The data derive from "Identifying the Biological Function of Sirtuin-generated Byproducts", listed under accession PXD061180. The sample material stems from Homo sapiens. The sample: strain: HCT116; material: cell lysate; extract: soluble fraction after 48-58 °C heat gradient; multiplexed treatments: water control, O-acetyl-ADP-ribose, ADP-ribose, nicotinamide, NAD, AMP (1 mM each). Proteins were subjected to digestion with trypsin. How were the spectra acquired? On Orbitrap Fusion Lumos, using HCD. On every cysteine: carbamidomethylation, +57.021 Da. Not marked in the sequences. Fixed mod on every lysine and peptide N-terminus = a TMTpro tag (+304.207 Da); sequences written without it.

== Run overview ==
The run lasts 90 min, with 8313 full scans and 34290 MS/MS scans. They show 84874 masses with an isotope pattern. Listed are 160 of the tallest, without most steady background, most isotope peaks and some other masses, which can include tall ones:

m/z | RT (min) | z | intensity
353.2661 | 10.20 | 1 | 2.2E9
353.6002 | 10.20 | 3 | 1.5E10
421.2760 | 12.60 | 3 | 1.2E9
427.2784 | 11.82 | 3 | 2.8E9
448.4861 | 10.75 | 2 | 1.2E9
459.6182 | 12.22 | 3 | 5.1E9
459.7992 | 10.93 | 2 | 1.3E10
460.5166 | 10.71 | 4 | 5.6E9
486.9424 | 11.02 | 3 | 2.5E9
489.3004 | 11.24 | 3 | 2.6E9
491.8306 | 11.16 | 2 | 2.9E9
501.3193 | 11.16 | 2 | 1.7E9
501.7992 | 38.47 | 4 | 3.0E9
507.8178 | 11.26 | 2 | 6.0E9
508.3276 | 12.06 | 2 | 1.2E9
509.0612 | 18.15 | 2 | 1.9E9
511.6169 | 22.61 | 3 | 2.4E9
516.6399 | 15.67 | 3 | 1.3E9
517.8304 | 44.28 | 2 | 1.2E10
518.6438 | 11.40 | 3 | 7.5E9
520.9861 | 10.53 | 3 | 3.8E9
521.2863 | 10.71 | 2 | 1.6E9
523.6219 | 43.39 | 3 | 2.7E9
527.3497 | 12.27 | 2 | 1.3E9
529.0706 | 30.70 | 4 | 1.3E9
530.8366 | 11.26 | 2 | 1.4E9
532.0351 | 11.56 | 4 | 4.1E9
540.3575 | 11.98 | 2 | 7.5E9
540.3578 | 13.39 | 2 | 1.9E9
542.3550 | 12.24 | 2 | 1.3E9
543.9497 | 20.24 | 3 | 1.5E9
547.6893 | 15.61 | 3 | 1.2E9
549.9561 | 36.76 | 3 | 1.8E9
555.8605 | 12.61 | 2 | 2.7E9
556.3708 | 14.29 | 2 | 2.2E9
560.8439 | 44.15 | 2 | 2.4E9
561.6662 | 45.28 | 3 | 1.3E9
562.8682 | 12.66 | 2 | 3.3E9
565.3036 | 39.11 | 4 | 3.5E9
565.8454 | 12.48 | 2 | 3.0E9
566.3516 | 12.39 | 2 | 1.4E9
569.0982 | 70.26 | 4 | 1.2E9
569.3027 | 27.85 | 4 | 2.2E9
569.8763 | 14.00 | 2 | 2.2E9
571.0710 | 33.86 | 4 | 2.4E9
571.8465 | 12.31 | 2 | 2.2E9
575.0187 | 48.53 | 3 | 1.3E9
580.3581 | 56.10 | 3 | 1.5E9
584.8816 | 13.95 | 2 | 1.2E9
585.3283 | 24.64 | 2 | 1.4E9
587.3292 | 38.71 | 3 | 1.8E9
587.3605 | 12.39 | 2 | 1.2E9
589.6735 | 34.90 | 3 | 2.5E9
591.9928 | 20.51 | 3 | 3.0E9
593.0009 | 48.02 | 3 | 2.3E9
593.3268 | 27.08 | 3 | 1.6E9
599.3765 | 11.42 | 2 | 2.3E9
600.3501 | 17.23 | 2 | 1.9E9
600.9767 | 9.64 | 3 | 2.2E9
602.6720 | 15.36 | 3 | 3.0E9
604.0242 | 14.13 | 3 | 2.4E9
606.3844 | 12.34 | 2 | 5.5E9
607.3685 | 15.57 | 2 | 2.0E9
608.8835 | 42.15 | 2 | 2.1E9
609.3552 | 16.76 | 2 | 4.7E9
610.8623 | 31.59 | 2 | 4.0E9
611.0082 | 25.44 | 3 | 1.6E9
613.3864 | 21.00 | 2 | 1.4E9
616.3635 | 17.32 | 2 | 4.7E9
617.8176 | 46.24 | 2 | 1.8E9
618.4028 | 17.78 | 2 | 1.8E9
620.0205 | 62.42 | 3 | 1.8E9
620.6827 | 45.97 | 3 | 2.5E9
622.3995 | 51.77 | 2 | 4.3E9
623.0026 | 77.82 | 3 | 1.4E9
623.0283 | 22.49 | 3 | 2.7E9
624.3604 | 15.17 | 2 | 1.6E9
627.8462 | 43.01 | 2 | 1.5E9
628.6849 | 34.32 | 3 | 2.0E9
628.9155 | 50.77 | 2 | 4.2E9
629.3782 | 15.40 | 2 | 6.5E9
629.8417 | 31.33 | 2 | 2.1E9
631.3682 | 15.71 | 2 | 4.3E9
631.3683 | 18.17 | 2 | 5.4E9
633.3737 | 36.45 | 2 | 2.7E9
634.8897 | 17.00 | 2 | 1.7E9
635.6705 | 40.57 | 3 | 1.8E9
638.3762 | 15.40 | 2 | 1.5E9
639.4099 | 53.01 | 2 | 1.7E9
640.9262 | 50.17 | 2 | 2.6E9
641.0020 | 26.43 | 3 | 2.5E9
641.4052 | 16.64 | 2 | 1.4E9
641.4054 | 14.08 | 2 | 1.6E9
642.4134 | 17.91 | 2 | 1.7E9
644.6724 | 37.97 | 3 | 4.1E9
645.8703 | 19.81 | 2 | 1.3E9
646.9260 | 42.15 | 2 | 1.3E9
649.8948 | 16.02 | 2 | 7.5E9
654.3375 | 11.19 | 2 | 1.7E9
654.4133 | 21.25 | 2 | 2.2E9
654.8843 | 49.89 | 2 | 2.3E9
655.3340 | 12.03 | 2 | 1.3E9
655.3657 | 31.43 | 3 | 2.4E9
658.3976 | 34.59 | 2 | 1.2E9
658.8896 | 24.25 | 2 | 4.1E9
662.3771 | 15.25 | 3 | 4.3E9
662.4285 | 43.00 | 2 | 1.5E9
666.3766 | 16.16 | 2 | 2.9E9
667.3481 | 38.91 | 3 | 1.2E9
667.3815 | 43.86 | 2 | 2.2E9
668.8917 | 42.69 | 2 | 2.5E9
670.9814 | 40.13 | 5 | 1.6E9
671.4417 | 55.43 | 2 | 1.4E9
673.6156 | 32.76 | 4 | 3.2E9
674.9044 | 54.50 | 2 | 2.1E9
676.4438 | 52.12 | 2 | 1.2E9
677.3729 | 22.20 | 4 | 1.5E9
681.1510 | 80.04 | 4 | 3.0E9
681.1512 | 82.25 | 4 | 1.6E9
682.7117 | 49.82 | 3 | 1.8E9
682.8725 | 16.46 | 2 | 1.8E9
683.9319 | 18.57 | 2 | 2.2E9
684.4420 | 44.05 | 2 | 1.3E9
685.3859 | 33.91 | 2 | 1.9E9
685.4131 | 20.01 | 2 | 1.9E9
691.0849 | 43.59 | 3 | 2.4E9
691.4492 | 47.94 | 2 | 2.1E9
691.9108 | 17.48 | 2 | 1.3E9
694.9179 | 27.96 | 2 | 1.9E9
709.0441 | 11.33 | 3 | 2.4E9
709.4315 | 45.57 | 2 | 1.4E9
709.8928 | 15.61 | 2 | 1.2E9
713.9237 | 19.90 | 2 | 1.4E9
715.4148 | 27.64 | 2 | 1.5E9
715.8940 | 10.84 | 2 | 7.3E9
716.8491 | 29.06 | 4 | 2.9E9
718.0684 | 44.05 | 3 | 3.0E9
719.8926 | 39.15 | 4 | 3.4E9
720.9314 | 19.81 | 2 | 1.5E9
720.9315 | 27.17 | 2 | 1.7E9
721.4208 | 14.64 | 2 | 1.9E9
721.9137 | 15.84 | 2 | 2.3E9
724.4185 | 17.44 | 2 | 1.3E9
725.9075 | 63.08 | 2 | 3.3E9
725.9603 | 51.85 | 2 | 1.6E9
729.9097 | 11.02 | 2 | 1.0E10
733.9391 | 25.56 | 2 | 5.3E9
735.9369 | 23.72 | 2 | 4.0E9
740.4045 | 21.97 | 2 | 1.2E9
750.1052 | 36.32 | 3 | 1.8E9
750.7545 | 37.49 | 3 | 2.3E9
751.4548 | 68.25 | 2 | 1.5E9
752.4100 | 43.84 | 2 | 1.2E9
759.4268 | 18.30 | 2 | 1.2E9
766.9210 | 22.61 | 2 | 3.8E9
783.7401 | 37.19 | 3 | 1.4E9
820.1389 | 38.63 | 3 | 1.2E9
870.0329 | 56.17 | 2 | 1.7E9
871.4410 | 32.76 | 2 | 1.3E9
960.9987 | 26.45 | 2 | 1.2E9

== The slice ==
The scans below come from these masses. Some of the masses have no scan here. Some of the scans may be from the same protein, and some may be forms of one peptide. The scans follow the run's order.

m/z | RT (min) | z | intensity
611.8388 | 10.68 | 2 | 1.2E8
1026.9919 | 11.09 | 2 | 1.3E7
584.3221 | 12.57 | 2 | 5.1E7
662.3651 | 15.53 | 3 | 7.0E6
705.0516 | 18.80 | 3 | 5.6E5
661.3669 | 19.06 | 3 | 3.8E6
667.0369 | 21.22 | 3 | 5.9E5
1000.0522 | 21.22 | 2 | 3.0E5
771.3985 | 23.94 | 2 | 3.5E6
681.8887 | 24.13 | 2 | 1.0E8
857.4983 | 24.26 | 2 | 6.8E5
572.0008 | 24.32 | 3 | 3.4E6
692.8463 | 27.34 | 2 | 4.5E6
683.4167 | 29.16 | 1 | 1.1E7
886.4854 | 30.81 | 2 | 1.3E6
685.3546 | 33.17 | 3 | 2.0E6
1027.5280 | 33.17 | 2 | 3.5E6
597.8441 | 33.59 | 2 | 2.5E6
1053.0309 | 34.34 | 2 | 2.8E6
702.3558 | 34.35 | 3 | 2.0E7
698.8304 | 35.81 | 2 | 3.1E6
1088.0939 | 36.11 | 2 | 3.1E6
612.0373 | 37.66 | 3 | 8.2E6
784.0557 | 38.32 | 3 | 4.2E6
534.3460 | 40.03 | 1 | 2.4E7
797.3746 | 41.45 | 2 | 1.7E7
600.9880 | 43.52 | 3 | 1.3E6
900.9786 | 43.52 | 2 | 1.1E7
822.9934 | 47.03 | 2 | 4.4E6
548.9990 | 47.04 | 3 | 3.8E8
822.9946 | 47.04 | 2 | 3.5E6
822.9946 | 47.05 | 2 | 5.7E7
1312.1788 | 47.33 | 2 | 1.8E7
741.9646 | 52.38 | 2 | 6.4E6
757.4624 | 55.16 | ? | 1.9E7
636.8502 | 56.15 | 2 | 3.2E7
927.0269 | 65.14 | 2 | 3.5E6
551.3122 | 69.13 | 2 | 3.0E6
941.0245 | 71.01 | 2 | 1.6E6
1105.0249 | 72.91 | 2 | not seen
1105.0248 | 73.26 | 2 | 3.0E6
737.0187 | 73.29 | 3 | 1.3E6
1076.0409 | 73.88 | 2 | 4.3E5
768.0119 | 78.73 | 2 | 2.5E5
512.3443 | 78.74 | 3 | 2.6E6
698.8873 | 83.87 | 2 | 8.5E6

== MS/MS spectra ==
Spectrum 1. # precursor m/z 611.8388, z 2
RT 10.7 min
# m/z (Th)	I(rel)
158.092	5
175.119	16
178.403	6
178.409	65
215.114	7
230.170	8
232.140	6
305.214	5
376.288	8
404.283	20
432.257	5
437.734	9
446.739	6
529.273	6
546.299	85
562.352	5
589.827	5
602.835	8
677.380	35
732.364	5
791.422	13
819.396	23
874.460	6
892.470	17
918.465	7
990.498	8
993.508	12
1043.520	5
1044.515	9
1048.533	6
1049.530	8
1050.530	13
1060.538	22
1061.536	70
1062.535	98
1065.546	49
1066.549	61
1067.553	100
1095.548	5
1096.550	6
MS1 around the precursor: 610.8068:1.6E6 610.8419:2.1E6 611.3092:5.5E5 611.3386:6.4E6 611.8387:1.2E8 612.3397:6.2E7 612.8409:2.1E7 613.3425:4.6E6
Call: VSADNTVGR
Confidence: 0.99
Peaks accounted for: y5 546.30, b4 677.38, y8 819.40, b1 404.28, b6 892.47, y1 175.12, b5 791.42, prec-H2O 2+ 602.84, a1 376.29, y2-NH3 215.11, y5-NH3 529.27, y2 232.14, b6-H2O 874.46, whole tag 305.21, b3 562.35, y1-NH3 158.09, y4 432.26, y7 732.36

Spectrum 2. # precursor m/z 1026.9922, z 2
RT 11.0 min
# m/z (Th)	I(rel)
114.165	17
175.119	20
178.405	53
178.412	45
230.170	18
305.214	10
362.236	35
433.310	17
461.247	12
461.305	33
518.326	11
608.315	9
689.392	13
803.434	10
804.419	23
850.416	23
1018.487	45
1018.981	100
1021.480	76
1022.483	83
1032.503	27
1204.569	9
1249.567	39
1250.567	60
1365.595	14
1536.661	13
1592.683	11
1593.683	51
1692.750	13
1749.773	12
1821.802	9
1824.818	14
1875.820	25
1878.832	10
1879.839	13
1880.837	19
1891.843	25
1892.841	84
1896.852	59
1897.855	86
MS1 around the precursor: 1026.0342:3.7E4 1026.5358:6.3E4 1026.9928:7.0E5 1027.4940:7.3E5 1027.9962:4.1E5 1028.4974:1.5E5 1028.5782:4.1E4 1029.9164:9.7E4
Call: GVGGNN(deam)GGNGNGGGAFSQAR
Confidence: 0.70
Next best: GVGGNNGGN(deam)GNGGGAFSQAR, 0.25
Peaks accounted for (top candidate): prec-NH3 2+ M+1 1018.98, y11 M+1 1022.48, y11 1021.48, y14 M+1 1250.57, prec-NH3 2+ 1018.49, y14 1249.57, b1 362.24, b2 461.31, b9 1032.50, y9 850.42, b6 804.42, y1 175.12, a2 433.31, b5 689.39, y4 461.25, y18 1592.68, b3 518.33, whole tag 305.21, y5 608.32

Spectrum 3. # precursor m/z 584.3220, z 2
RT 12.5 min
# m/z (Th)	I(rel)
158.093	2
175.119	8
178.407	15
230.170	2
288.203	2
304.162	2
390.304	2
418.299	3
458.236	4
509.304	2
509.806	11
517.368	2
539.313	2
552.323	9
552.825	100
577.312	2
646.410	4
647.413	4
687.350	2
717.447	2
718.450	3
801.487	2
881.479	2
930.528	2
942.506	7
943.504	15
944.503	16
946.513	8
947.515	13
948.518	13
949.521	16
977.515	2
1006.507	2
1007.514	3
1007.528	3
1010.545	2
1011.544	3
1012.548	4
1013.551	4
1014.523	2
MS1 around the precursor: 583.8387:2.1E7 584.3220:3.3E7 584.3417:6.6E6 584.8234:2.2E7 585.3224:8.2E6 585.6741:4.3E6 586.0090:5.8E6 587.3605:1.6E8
Call: unknown

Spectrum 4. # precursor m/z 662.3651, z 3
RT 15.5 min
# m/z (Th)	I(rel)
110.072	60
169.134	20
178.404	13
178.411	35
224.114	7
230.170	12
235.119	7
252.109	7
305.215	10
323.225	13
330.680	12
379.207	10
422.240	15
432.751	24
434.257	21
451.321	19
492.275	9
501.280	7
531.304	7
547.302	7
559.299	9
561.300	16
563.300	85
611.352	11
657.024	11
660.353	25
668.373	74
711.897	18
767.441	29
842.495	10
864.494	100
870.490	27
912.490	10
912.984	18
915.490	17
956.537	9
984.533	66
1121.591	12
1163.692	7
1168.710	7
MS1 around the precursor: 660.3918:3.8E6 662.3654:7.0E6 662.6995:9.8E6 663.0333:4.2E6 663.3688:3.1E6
Call: EEPPINHPVGCK
Confidence: 0.99
Peaks accounted for: y5 864.49, b2 563.30, y3 668.37, b6 984.53, immonium H 110.07, y4 767.44, b5 870.49, b3 660.35, y5 2+ 432.75, b1 434.26, y1 451.32, y10 2+ 711.90, b7 2+ 561.30, internal PPIN 422.24, b7 1121.59, y2 611.35, a5 842.50, whole tag 305.22, internal PPINH 559.30, a6 956.54, internal NH-CO 224.11, internal HP 235.12, internal NH 252.11, y6 2+ 501.28

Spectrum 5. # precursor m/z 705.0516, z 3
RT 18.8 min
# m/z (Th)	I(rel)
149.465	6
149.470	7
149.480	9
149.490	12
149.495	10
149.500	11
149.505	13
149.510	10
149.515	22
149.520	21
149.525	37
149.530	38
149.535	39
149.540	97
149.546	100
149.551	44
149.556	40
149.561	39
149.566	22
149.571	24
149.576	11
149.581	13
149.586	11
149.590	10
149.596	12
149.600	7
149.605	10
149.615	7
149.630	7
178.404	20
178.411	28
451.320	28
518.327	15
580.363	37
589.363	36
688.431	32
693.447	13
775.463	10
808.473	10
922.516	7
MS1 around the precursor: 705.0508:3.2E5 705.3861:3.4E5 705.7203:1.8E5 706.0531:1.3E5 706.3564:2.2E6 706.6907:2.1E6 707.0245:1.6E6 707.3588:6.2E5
Call: NVAVSSGSGQNDLEK
Confidence: 0.99
Peaks accounted for: y2 580.36, b3 589.36, b4 688.43, y1 451.32, b2 518.33, y3 693.45, b5 775.46, y4 808.47, y5 922.52

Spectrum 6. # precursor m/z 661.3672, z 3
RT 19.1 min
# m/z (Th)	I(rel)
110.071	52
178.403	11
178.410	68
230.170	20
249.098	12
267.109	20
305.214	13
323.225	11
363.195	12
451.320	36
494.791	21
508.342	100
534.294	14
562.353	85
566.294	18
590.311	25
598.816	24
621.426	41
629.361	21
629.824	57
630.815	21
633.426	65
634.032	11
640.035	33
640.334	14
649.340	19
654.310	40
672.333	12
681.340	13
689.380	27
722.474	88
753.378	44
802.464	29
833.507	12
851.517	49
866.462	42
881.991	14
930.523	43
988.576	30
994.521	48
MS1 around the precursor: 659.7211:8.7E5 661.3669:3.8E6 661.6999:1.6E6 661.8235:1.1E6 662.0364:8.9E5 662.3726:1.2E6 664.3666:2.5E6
Call: SM(ox)DVIQHETIGK
Confidence: 0.99
Peaks accounted for: y2 508.34, y4 722.47, immonium H 110.07, y5 851.52, b6 994.52, b4 753.38, b6-CH4SO 930.52, b5 866.46, y3 621.43, b3 654.31, y1 451.32, prec-CH4SO 3+ 640.04, y6 988.58, b5-CH4SO 802.46, b4-CH4SO 689.38, b3-CH4SO 590.31, b8 2+ 630.82, y6 2+ 494.79, internal HE 267.11, b7 2+ 566.29, whole tag 305.21, b9 2+ 681.34, b9-H2O 2+ 672.33, y5-H2O 833.51, internal HE-H2O 249.10

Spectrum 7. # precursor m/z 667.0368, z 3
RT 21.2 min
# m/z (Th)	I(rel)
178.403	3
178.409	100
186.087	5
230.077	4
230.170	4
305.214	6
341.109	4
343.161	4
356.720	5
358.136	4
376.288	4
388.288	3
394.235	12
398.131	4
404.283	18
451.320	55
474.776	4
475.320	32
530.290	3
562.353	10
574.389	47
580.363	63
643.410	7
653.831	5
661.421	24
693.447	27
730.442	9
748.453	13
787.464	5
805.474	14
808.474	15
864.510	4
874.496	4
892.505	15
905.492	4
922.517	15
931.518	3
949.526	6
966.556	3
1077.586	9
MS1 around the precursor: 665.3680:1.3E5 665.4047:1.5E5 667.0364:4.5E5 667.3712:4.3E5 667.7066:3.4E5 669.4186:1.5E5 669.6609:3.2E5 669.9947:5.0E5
Relative to scan 5, this peptide measures about 114.04 Da lighter. The peaks in common include scan 5's y1, y2, y3, y4 and y5. Moved by the same mass: scan 5's b2 to 404.28 (b1 here), b3 to 475.32 (b2 here), b4 to 574.39 (b3 here), b5 to 661.42 (b4 here).
Call: VAVSSGSGQNDLEK
Confidence: 0.99
Peaks accounted for: y2 580.36, y1 451.32, b3 574.39, b2 475.32, y3 693.45, b4 661.42, b1 404.28, y5 922.52, y4 808.47, b7 892.51, b6 805.47, b5 748.45, y2-H2O 562.35, b5-H2O 730.44, b9 1077.59, b4-H2O 643.41, whole tag 305.21, b8 949.53, b6-H2O 787.46, internal GQ 186.09, a7 864.51, internal QND 358.14, a1 376.29, b7-H2O 874.50, internal ND 230.08, y5-NH3 905.49, internal NDL 343.16, b8-H2O 931.52

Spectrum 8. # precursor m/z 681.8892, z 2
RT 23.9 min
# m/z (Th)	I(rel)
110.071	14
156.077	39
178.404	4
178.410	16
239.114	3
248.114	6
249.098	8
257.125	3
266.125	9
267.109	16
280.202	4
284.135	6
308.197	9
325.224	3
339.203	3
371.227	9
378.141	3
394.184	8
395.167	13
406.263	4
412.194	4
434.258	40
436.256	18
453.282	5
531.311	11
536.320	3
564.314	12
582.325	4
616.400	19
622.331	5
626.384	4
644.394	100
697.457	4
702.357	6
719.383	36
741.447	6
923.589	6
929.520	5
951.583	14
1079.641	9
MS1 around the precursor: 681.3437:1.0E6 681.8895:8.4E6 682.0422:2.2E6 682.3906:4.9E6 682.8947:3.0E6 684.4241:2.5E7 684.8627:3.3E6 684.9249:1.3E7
Call: EPLPPIQQH
Confidence: 0.99
Peaks accounted for: b3 644.39, b1 434.26, y1 156.08, y6 719.38, a3 616.40, internal PPIQ 436.26, y2-NH3 267.11, immonium H 110.07, b6 951.58, y3-NH3 395.17, internal PPIQQ 564.31, b2 531.31, y2-H2O 266.13, internal PLP 308.20, b7 1079.64, y3-H2O 394.18, y6-NH3 702.36, a6 923.59, b4 741.45, y2 284.14, y5 622.33, y8 929.52, y3 412.19, a1 406.26, b3-H2O 626.38, internal QQ 257.13, internal PIQ 339.20

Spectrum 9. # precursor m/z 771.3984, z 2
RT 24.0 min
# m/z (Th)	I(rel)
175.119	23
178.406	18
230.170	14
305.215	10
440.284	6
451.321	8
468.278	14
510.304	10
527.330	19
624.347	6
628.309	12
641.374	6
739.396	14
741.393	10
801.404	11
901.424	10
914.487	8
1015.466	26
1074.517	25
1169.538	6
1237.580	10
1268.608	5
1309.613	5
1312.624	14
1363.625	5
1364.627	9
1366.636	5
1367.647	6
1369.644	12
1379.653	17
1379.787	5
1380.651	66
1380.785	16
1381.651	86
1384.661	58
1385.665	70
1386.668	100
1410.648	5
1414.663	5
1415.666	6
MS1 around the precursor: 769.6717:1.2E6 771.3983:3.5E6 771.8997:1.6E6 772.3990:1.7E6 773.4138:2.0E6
Call: YCICNPGVVR
Confidence: 0.99
Peaks accounted for: b5 1015.47, y9 1074.52, y1 175.12, y5 527.33, b1 468.28, b2 628.31, y7 801.40, b3 741.39, whole tag 305.22, b4 901.42, y5-NH3 510.30, y8 914.49, a1 440.28, b7 1169.54, y6-NH3 624.35, y6 641.37, b8 1268.61

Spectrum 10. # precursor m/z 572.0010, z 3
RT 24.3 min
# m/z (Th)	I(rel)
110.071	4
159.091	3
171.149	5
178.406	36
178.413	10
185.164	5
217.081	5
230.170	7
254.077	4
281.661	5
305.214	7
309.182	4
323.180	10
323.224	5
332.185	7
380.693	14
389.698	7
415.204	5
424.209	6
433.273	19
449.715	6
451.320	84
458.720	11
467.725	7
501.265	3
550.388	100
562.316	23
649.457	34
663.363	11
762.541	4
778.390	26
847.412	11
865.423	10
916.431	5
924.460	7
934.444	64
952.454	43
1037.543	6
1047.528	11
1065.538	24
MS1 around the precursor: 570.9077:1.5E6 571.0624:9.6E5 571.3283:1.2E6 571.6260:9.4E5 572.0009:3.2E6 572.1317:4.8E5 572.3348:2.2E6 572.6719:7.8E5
Call: QETDSSLVVK
Confidence: 0.99
Peaks accounted for: y2 550.39, y1 451.32, b6-H2O 934.44, b6 952.45, y3 649.46, b4 778.39, b7 1065.54, b2 562.32, b1 433.27, b3 663.36, b5-H2O 847.41, b7-H2O 1047.53, b5 865.42, a6 924.46, whole tag 305.21, a7 1037.54, internal TD 217.08, y4 762.54

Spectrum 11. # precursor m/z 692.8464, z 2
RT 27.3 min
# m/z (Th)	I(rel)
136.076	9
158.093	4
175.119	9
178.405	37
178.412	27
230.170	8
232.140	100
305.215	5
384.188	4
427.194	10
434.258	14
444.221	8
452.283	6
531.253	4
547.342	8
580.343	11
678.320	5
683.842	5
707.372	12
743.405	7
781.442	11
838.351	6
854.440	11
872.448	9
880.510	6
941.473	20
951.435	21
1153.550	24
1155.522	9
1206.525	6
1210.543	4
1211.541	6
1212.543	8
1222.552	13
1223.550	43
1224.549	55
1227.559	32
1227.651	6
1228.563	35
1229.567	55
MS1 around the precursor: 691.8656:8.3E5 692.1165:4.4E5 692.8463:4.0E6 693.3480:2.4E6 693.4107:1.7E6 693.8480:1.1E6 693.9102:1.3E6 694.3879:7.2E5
Call: ELCFSPDGR
Confidence: 0.99
Peaks accounted for: y2 232.14, b7 1153.55, y8 951.44, b5 941.47, b1 434.26, b3 707.37, b4 854.44, y4-NH3 427.19, y1 175.12, y4 444.22, b2 547.34, y7 838.35, prec-H2O 2+ 683.84, whole tag 305.22, y6 678.32, y5 531.25, y1-NH3 158.09

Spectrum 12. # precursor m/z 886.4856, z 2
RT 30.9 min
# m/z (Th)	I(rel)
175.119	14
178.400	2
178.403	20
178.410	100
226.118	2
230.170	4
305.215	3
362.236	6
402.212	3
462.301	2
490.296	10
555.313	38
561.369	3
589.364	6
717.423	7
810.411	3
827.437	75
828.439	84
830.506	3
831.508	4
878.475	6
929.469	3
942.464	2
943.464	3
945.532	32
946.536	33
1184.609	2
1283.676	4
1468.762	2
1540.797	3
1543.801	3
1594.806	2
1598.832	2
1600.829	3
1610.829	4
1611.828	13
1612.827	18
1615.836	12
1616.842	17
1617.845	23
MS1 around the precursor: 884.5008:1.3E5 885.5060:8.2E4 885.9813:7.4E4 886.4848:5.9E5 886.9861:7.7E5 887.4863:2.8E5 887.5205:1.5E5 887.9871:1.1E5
Call: GQVQLDPQALQDR
Confidence: 0.99
Peaks accounted for: y7 827.44, b6 M+1 946.54, b6 945.53, y1 175.12, b2 490.30, b4 717.42, b1 362.24, b3 589.36, b5 M+1 831.51, b5 830.51, y7-NH3 810.41, whole tag 305.22, a3 561.37, y8 942.46, a2 462.30

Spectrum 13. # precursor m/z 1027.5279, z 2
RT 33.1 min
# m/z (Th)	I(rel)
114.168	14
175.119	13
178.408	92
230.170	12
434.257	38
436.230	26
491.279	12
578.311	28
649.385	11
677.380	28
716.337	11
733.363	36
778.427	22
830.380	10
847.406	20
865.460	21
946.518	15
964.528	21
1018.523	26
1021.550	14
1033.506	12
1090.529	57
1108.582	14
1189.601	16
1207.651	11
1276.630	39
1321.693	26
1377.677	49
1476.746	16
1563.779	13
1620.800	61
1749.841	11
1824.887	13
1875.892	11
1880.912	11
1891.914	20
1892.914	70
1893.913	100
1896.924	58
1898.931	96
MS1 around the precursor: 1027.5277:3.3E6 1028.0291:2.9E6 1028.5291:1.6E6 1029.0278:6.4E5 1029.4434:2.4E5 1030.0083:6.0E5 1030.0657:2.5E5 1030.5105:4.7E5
Call: EGSVTSVGSVNPAENFR
Confidence: 0.99
Peaks accounted for: y16 1620.80, y10 1090.53, y13 1377.68, y12 1276.63, b1 434.26, y6 733.36, b4 677.38, b3 578.31, y3 436.23, prec-H2O 2+ 1018.52, b11 1321.69, b5 778.43, b7 964.53, b6 865.46, y7 847.41, y14 1476.75, y11 1189.60, b7-H2O 946.52, b8 1021.55, b9 1108.58, y1 175.12, y15 1563.78, b2 491.28, y9 1033.51, a4 649.39, y6-NH3 716.34, b10 1207.65, y7-NH3 830.38

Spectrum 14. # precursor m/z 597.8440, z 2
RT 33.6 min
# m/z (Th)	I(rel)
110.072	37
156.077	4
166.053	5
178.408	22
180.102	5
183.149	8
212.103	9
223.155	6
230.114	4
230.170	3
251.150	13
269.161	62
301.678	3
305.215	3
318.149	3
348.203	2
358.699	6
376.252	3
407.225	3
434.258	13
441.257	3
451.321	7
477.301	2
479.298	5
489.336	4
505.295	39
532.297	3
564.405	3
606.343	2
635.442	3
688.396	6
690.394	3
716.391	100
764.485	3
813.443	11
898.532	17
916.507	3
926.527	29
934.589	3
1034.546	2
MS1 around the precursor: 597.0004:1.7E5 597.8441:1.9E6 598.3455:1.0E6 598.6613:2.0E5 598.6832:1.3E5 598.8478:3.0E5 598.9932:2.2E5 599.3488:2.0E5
Call: EAPNPIHL
Confidence: 0.99
Peaks accounted for: b4 716.39, y2 269.16, b2 505.30, immonium H 110.07, b6 926.53, a6 898.53, y2-H2O 251.15, b1 434.26, b5 813.44, internal PN 212.10, a4 688.40, y4 479.30, b7 2+ 532.30, whole tag 305.22, y6 690.39, internal PIH 348.20, a2 477.30

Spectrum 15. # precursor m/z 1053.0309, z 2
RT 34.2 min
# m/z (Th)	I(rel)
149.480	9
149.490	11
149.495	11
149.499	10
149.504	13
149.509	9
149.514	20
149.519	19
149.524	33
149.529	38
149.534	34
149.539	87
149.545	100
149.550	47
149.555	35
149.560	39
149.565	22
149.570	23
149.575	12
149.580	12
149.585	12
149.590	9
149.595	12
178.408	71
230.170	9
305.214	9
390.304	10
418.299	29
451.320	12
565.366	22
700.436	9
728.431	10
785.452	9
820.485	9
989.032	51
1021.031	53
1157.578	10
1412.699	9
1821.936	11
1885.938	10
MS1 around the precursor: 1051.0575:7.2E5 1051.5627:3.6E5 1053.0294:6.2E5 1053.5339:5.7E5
Call: LFYGM(ox)SSDTAM(ox)NK
Confidence: 0.90
Peaks accounted for: prec-CH4SO 2+ 1021.03, b1 418.30, b2 565.37, y1 451.32, b3 728.43, a1 390.30, b8-CH4SO 1157.58, b4 785.45, whole tag 305.21, a3 700.44, y5-CH4SO 820.49

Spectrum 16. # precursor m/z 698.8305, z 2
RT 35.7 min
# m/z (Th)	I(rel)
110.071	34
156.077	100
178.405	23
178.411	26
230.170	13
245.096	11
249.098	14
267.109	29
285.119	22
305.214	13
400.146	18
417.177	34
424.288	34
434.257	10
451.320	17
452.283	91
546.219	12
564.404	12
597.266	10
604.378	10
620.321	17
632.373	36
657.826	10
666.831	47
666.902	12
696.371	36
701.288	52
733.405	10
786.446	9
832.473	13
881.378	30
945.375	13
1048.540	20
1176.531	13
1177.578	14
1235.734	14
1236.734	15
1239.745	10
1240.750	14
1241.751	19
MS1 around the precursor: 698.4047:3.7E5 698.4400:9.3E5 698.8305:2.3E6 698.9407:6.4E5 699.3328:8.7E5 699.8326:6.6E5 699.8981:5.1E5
Call: FPM(ox)PGFDEH
Confidence: 0.95
Peaks accounted for: y1 156.08, b1 452.28, y6 701.29, prec-CH4SO 2+ 666.83, b3-CH4SO 632.37, b3 696.37, internal PGFD 417.18, a1 424.29, immonium H 110.07, y8-CH4SO 881.38, y2-H2O 267.11, y2 285.12, b7-CH4SO 1048.54, y3 400.15, b8-CH4SO 1177.58, y8 945.38, whole tag 305.21, internal PGFDE 546.22, internal PM(ox) 245.10, b5-CH4SO 786.45

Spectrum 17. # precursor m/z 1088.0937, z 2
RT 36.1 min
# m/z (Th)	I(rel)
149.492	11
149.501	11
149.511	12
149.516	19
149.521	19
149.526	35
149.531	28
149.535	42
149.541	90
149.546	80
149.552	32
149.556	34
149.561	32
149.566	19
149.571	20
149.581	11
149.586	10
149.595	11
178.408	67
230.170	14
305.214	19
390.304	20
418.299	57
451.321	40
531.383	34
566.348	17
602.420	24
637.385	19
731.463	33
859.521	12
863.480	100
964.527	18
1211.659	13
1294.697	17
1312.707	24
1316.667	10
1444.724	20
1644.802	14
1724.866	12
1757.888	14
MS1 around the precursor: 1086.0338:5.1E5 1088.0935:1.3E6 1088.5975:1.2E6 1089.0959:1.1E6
Call: IIAEGAN(-nh3)GPTTPEADK
Confidence: 0.70
Next best: other, 0.30
Peaks accounted for: y5 863.48, b1 418.30, y1 451.32, b2 531.38, b4 731.46, b3 602.42, b11 1312.71, y12 1444.72, a1 390.30, y3 637.39, whole tag 305.21, y6 964.53, b11-H2O 1294.70, y2 566.35, y15 1757.89, y14 1644.80, b10 1211.66, b15 1724.87, b6 859.52, y10 1316.67

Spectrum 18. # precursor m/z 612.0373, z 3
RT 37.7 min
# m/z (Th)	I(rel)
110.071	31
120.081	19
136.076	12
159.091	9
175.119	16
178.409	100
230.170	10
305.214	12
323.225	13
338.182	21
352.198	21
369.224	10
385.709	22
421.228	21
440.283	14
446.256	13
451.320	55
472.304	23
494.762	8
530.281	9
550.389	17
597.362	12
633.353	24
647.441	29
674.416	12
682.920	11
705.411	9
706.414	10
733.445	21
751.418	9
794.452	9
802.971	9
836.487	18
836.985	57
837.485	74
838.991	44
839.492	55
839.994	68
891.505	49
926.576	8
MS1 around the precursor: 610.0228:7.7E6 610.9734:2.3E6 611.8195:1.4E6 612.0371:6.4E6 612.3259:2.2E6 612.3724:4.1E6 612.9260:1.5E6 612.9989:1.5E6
Call: GLQALRPPQVTPPR
Confidence: 0.90
Peaks accounted for: y8 891.51, b6 2+ 472.30, b11 2+ 733.45, y3-NH3 352.20, y1 175.12, y8 2+ 446.26, b4 674.42, whole tag 305.21, b10 2+ 682.92, y3 369.22, y7 794.45, b6-NH3 926.58

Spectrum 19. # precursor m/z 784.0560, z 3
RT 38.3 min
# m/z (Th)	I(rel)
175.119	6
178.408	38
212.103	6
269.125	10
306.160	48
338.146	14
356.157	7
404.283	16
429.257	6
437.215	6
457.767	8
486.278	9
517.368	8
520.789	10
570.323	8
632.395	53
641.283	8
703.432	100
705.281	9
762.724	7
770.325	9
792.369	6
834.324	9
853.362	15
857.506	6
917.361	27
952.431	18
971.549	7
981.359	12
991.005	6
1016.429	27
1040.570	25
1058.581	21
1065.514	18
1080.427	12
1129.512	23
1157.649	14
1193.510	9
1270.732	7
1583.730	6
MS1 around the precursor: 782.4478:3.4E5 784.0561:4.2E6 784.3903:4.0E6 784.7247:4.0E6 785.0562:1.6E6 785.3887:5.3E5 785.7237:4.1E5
Call: VLDAPGGGSVLVM(ox)EHM(ox)DMR
Confidence: 0.99
Peaks accounted for: b4 703.43, b3 632.40, y2 306.16, y7-CH4SO 917.36, y8-CH4SO 1016.43, b9-H2O 1040.57, y9-CH4SO 1129.51, b9 1058.58, b1 404.28, b10 1157.65, y8 1080.43, y7 981.36, internal PGGG 269.13, y5 705.28, y6 834.32, y6-CH4SO 770.33, y9 1193.51, y5-CH4SO 641.28, b2 517.37, b8 971.55, b11 1270.73, prec-CH4SO 3+ 762.72, internal PGGGS 356.16, internal PGG 212.10, b6 857.51, y15-CH4SO 1583.73, y1 175.12

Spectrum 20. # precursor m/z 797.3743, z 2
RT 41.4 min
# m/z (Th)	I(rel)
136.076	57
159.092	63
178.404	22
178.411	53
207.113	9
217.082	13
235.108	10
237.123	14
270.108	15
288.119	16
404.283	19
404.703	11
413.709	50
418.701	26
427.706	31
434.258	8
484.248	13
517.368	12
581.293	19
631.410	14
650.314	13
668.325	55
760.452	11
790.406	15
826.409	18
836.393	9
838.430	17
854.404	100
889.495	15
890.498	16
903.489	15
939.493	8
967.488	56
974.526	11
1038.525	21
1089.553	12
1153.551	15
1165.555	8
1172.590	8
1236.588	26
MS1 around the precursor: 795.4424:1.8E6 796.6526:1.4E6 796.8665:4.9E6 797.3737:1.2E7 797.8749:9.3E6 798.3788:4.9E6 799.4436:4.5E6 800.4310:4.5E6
Call: EM(ox)SWIADTYAS
Confidence: 0.99
Peaks accounted for: b4 854.40, immonium W 159.09, immonium Y 136.08, b5 967.49, b3 668.33, b8-H2O 1236.59, b6 1038.53, b2 581.29, a4 826.41, internal ADT 288.12, b5-CH4SO 903.49, b7 1153.55, internal ADT-H2O 270.11, b4-CH4SO 790.41, b3-H2O 650.31, internal DT 217.08, b7-CH4SO 1089.55, b6-CH4SO 974.53, internal YA 235.11, internal YA-CO 207.11, b4-H2O 836.39, b1 434.26, a5 939.49

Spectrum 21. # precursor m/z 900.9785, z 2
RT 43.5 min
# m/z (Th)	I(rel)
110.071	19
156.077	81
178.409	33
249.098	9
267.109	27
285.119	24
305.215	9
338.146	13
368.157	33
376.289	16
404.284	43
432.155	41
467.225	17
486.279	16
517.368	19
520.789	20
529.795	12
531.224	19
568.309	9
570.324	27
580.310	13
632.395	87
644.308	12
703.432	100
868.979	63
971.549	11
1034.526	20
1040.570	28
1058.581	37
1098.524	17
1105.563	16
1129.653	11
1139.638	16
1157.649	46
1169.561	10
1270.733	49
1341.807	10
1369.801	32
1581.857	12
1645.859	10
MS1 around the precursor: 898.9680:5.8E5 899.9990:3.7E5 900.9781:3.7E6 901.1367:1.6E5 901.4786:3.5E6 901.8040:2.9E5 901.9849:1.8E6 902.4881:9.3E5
Compared with scan 19, this peptide measures about 549.20 Da lighter. Recurring here: scan 19's b1, b2, b3, b4, b8, b9, b10 and b11. Moved by the same mass: scan 19's y5 to 156.08 (y1 here), y6 to 285.12 (y2 here), y7 to 432.16 (y3 here), y8 to 531.22 (y4 here), y9 to 644.31 (y5 here).
Call: VLDAPGGGSVLVM(ox)EH
Confidence: 0.99
Peaks accounted for: b4 703.43, b3 632.40, y1 156.08, prec-CH4SO 2+ 868.98, b11 1270.73, b10 1157.65, b1 404.28, y3 432.16, b9 1058.58, y3-CH4SO 368.16, b12 1369.80, b9-H2O 1040.57, y2-H2O 267.11, y2 285.12, y11-CH4SO 1034.53, y4 531.22, b2 517.37, immonium H 110.07, y4-CH4SO 467.23, y11 1098.52, y12-CH4SO 1105.56, a1 376.29, b10-H2O 1139.64, y5-CH4SO 580.31, y5 644.31, a10 1129.65, b8 971.55, y12 1169.56, a12 1341.81, whole tag 305.22

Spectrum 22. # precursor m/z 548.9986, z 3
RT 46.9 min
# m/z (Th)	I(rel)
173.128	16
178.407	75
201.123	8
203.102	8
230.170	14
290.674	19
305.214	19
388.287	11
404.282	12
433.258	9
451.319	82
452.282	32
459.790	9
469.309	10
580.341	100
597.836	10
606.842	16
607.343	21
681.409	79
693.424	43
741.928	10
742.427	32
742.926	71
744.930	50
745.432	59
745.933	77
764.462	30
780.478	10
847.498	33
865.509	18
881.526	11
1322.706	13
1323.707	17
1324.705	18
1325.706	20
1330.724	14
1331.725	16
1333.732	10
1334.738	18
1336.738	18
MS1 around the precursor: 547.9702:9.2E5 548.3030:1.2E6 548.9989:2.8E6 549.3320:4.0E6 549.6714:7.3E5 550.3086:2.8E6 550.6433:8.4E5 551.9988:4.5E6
Call: FQIATVTEK
Confidence: 0.99
Peaks accounted for: b2 580.34, y1 451.32, y3 681.41, b3 693.42, b5-H2O 847.50, b1 452.28, b4 764.46, whole tag 305.21, b5 865.51, y5 881.53, y4 780.48

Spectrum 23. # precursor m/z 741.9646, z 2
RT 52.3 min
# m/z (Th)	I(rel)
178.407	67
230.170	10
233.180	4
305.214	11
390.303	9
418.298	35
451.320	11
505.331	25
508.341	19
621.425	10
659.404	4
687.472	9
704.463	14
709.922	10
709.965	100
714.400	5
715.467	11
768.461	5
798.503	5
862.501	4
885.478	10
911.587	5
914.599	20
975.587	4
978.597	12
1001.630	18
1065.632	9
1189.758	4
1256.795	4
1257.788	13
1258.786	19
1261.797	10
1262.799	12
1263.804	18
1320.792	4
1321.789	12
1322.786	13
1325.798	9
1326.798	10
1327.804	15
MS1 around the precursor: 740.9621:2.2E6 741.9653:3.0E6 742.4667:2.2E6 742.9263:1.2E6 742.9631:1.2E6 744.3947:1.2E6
Call: LSPIM(ox)LGK
Confidence: 0.99
Peaks accounted for: prec-CH4SO 2+ 709.97, b1 418.30, b2 505.33, y6-CH4SO 914.60, y2 508.34, y7-CH4SO 1001.63, y4-CH4SO 704.46, y6 978.60, y1 451.32, whole tag 305.21, b4 715.47, y3 621.43, a1 390.30, a4 687.47, y7 1065.63, b6-CH4SO 911.59, y4 768.46, b5-CH4SO 798.50, b5 862.50, b6 975.59

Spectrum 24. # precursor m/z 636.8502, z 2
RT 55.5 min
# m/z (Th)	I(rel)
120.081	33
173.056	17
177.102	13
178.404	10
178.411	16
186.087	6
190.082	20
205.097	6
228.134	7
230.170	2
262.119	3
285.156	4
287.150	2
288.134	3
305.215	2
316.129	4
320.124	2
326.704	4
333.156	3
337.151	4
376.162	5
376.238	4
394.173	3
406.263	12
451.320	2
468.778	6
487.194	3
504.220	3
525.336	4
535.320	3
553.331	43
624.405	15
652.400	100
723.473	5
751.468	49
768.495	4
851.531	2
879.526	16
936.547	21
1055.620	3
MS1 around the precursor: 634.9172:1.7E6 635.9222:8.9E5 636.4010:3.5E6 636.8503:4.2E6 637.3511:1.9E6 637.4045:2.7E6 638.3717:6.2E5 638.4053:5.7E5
Call: TFVVQGFGN
Confidence: 0.99
Peaks accounted for: b3 652.40, b4 751.47, b2 553.33, immonium F 120.08, b6 936.55, y2 190.08, y2-NH3 173.06, b5 879.53, a3 624.41, internal GF-CO 177.10, b1 406.26, internal VQ 228.13, internal GF 205.10, internal QG 186.09, a4 723.47, y4-H2O 376.16, internal VQG 285.16, y3 337.15, a2 525.34, internal QGF 333.16, b2-H2O 535.32, internal GFG 262.12, y4 394.17, whole tag 305.22, a5 851.53, y3-NH3 320.12

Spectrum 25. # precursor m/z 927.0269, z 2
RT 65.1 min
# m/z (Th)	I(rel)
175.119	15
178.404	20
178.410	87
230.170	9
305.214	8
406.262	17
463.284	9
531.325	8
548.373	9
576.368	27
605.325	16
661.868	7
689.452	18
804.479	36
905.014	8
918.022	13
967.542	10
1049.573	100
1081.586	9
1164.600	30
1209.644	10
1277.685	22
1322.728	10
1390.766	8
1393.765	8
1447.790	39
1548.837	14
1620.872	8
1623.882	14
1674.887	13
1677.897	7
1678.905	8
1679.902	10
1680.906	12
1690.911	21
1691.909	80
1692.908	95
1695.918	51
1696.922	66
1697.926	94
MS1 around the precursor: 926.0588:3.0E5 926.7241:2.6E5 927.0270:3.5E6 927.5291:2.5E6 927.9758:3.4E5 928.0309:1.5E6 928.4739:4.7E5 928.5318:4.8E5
Call: TGLIDYNQLALTAR
Confidence: 0.99
Peaks accounted for: y9 1049.57, y13 1447.79, b5 804.48, y10 1164.60, b3 576.37, y11 1277.69, b4 689.45, b1 406.26, y1 175.12, prec-H2O 2+ 918.02, b6 967.54, b8 1209.64, b9 1322.73, b2 463.28, b7 1081.59, a3 548.37, b10 1393.77, y5 531.33, whole tag 305.21, y12 1390.77

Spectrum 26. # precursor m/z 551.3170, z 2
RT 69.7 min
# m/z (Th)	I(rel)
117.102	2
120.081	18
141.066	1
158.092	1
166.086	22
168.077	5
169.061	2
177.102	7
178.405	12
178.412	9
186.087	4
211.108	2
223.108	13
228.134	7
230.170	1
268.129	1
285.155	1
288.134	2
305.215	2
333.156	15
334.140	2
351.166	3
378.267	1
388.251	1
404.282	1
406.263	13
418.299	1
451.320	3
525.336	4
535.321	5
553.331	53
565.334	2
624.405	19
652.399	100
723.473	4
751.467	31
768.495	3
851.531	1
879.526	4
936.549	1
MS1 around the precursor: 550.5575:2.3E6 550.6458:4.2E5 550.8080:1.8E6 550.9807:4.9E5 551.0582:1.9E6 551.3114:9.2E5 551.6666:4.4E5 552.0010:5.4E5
Compared with scan 24, the neutral mass is about 171.07 Da lighter. The peaks in common include scan 24's b1, b2, b3, b4, b5 and b6. Shifted by that mass: that scan's y3 to 166.09 (y1 here), y4 to 223.11 (y2 here).
Call: TFVVQGF
Confidence: 0.99
Peaks accounted for: b3 652.40, b2 553.33, b4 751.47, y1 166.09, a3 624.41, immonium F 120.08, y3-H2O 333.16, b1 406.26, y2 223.11, internal VQ 228.13, b2-H2O 535.32, a2 525.34, a4 723.47, internal QG 186.09, b5 879.53, y3 351.17, y3-NH3 334.14, whole tag 305.22, b6 936.55, internal QG-CO 158.09, internal VQG 285.16, a1 378.27, a5 851.53

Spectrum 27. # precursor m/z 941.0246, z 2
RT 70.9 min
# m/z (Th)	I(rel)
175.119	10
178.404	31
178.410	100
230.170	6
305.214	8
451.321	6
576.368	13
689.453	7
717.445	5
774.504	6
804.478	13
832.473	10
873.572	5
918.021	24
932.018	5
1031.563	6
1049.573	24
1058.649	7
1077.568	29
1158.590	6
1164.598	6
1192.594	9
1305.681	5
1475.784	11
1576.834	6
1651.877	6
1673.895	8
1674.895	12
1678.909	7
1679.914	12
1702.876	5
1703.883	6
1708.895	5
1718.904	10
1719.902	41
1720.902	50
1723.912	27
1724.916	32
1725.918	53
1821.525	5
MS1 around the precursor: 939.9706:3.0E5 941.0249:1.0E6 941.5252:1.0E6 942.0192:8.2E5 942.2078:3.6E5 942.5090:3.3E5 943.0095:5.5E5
Call: TGLIDYNQLALT(fo)AR
Confidence: 0.35
Next best: other, 0.65
Peaks accounted for: y9 1077.57, b3 576.37, b5 804.48, y13 1475.78, y1 175.12, y10 1192.59, whole tag 305.21, b4 689.45, y11 1305.68, prec-H2O 2+ 932.02

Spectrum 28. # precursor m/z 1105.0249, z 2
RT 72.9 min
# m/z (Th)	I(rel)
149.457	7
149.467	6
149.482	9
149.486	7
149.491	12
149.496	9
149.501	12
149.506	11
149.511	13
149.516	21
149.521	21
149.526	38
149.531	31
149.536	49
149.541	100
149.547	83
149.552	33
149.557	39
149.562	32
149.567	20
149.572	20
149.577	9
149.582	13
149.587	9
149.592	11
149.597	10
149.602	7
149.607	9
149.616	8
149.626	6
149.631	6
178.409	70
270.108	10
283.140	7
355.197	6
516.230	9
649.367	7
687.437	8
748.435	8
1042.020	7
Call: CIAVGESDGSIWNPDGID
Confidence: 0.60
Next best: other, 0.40
Peaks accounted for: y5 516.23, b4 748.44, b3 649.37

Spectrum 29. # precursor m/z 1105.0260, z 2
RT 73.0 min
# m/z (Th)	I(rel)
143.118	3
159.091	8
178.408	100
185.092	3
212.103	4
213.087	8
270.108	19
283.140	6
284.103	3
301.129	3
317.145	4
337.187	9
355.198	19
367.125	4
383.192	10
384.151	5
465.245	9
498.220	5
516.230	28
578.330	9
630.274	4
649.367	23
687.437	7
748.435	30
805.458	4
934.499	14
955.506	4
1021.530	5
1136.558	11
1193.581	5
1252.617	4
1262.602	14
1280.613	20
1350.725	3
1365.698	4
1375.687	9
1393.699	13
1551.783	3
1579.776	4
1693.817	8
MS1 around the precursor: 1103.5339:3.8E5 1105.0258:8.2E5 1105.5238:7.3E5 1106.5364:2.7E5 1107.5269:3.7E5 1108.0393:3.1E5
Call: CIAVGESDGSIWNPDGID
Confidence: 0.99
Peaks accounted for: b4 748.44, y5 516.23, b3 649.37, b10 1280.61, internal PDG 270.11, b10-H2O 1262.60, b6 934.50, b11 1393.70, b8 1136.56, internal PDGI 383.19, b2 578.33, b11-H2O 1375.69, b1 465.25, internal PD 213.09, immonium W 159.09, b13 1693.82, internal NPDG 384.15, y5-H2O 498.22, b7 1021.53, b9 1193.58, b12 1579.78, y6 630.27, b5 805.46, internal NP 212.10, a10 1252.62, a11 1365.70, internal WN 301.13, a12 1551.78, internal PD-CO 185.09

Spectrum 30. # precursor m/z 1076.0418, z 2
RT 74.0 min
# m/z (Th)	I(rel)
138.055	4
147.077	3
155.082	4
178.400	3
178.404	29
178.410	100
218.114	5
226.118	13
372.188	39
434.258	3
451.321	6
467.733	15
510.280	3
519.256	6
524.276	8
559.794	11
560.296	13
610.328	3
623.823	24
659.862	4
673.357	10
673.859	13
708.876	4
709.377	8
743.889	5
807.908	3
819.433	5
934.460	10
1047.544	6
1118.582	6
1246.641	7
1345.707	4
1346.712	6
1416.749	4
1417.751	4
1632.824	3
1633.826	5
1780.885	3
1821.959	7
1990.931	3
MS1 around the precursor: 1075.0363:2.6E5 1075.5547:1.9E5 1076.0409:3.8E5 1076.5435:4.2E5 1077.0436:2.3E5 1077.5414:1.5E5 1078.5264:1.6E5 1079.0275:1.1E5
Call: not identified

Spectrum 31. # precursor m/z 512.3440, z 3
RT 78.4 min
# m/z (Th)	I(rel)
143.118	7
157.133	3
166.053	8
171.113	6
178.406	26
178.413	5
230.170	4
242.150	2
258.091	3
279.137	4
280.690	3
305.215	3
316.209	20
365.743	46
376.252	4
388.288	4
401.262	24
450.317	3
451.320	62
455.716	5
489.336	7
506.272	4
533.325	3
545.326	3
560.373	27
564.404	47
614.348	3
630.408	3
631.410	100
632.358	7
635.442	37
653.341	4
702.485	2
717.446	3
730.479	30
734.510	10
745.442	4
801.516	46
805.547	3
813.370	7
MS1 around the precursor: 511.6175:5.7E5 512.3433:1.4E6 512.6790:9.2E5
Call: AIAAVAVALK
Confidence: 0.99
Peaks accounted for: b4 631.41, y1 451.32, y2 564.40, b6 801.52, y3 635.44, b5 730.48, b3 560.37, y4 734.51, internal AV-CO 143.12, b2 489.34, internal AV 171.11, b1 376.25, y5 805.55, whole tag 305.22, a5 702.49, internal AAV 242.15

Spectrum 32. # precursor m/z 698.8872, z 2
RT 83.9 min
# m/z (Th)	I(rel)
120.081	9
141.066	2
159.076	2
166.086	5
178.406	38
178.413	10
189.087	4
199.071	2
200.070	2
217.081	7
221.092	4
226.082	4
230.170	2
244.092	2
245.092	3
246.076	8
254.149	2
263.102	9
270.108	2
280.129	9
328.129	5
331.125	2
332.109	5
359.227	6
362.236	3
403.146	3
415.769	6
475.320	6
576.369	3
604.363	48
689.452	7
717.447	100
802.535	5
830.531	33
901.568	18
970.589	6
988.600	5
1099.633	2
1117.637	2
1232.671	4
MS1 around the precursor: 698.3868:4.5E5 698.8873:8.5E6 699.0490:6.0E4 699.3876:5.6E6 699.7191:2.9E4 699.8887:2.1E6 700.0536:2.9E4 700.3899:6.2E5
Call: GLELIASENF
Confidence: 0.99
Peaks accounted for: b4 717.45, b3 604.36, b5 830.53, b6 901.57, immonium F 120.08, y2 280.13, y2-NH3 263.10, a4 689.45, internal SE 217.08, b2 475.32, b7-H2O 970.59, y1 166.09, a5 802.54, b7 988.60, internal SE-CO 189.09, internal EN-H2O 226.08, a3 576.37, b1 362.24, internal AS-H2O 141.07, internal SE-H2O 199.07, internal SEN 331.13, b8-H2O 1099.63, internal EN 244.09, b8 1117.64, internal AS 159.08

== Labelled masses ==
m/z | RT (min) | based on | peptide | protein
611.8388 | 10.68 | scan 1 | VSADNTVGR | EIF3F
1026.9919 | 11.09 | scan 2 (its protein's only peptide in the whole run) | GVGGNN(deam)GGNGNGGGAFSQAR (site uncertain) | SP1 (rests on one peptide)
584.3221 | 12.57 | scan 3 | unknown | -
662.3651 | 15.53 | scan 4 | EEPPINHPVGCK | ZNHIT6
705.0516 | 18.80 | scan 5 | NVAVSSGSGQNDLEK | GMPR
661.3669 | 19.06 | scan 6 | SM(ox)DVIQHETIGK | XRCC5
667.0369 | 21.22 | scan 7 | VAVSSGSGQNDLEK | GMPR
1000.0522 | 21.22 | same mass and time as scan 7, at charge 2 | VAVSSGSGQNDLEK | GMPR
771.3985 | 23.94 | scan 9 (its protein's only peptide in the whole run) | YCICNPGVVR | IQSEC1 (rests on one peptide)
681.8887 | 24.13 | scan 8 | EPLPPIQQH | XRCC5
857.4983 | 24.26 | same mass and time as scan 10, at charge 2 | QETDSSLVVK | ZNHIT6
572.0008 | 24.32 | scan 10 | QETDSSLVVK | ZNHIT6
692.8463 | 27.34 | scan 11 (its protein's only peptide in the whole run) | ELCFSPDGR | DCAF10 (rests on one peptide)
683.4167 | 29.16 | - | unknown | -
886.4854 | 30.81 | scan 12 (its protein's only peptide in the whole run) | GQVQLDPQALQDR | BCR (rests on one peptide)
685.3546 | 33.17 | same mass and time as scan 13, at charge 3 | EGSVTSVGSVNPAENFR | XRCC5
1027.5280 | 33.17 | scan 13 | EGSVTSVGSVNPAENFR | XRCC5
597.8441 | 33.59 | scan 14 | EAPNPIHL | EIF3F
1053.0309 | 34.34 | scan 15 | LFYGM(ox)SSDTAM(ox)NK | GMPR
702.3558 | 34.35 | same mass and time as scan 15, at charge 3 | LFYGM(ox)SSDTAM(ox)NK | GMPR
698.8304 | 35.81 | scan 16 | FPM(ox)PGFDEH | SHMT2
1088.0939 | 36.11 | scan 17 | IIAEGAN(-nh3)GPTTPEADK (uncertain) | GLUD2 (or a close relative), if the peptide is right
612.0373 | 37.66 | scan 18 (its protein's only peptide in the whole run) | GLQALRPPQVTPPR | PRR36 (rests on one peptide)
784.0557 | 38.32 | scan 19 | VLDAPGGGSVLVM(ox)EHM(ox)DMR | FN3KRP
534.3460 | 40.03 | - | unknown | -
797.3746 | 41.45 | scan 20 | EM(ox)SWIADTYAS | GLUD2 (or a close relative)
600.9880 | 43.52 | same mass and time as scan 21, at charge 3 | VLDAPGGGSVLVM(ox)EH | FN3KRP
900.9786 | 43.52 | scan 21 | VLDAPGGGSVLVM(ox)EH | FN3KRP
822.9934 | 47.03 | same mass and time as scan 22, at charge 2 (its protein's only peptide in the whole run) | FQIATVTEK | PSMB4 (rests on one peptide)
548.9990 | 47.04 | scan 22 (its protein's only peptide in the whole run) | FQIATVTEK | PSMB4 (rests on one peptide)
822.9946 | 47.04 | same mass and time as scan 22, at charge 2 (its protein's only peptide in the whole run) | FQIATVTEK | PSMB4 (rests on one peptide)
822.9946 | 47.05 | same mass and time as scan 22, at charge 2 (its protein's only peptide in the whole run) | FQIATVTEK | PSMB4 (rests on one peptide)
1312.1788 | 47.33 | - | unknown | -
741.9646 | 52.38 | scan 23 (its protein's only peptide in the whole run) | LSPIM(ox)LGK | DESI1 (rests on one peptide)
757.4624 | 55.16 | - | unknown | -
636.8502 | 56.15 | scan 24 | TFVVQGFGN | GLUD2 (or a close relative)
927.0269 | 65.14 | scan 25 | TGLIDYNQLALTAR | SHMT2
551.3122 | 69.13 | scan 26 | TFVVQGF | GLUD2 (or a close relative)
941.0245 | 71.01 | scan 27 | TGLIDYNQLALT(fo)AR (only a guess) | SHMT2, if the peptide is right
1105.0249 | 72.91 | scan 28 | CIAVGESDGSIWNPDGID (uncertain) | GLUD2 (or a close relative), if the peptide is right
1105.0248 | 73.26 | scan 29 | CIAVGESDGSIWNPDGID | GLUD2 (or a close relative)
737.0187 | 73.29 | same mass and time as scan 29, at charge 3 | CIAVGESDGSIWNPDGID | GLUD2 (or a close relative)
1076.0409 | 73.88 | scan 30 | unknown | -
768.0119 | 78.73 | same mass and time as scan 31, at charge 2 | AIAAVAVALK | SHMT2
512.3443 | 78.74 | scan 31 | AIAAVAVALK | SHMT2
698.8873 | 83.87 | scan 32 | GLELIASENF | SHMT2 (or a close relative)

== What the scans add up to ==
- Scans 1 and 14: 2 peptides of Eukaryotic translation initiation factor 3 subunit F (EIF3F, O00303). These scans cover residues 193-200 and 298-306 of its 357 residues.
- Scans 4 and 10: 2 peptides of Box C/D snoRNA protein 1 (ZNHIT6, Q9NWK9). These scans cover residues 119-128 and 201-212 of its 470 residues.
- Scans 5, 7 and 15: 3 peptides of GMP reductase 1 (GMPR, P36959). These scans cover residues 98-112 and 265-277 of its 345 residues.
- Scans 6, 8 and 13: 3 peptides of X-ray repair cross-complementing protein 5 (XRCC5, P13010). These scans cover residues 114-125, 503-511 and 583-599 of its 732 residues.
- Scans 16, 25, 31 and 32: 4 peptides of Serine hydroxymethyltransferase, mitochondrial (SHMT2, P34897). These scans cover residues 70-79, 201-214, 331-340 and 496-504 of its 504 residues. 1 of the peptides could also come from a close relative. Scan 27 may belong here too.
- Scans 19 and 21: 2 peptides of Ketosamine-3-kinase (FN3KRP, Q9HA64). These scans cover residues 76-94 of its 309 residues.
- Scans 20, 24, 26 and 29: 4 peptides of Glutamate dehydrogenase 2, mitochondrial (GLUD2, P49448). These scans cover residues 232-242, 303-311 and 327-344 of its 558 residues. Each could also come from a close relative. Scans 17 and 28 may belong here too.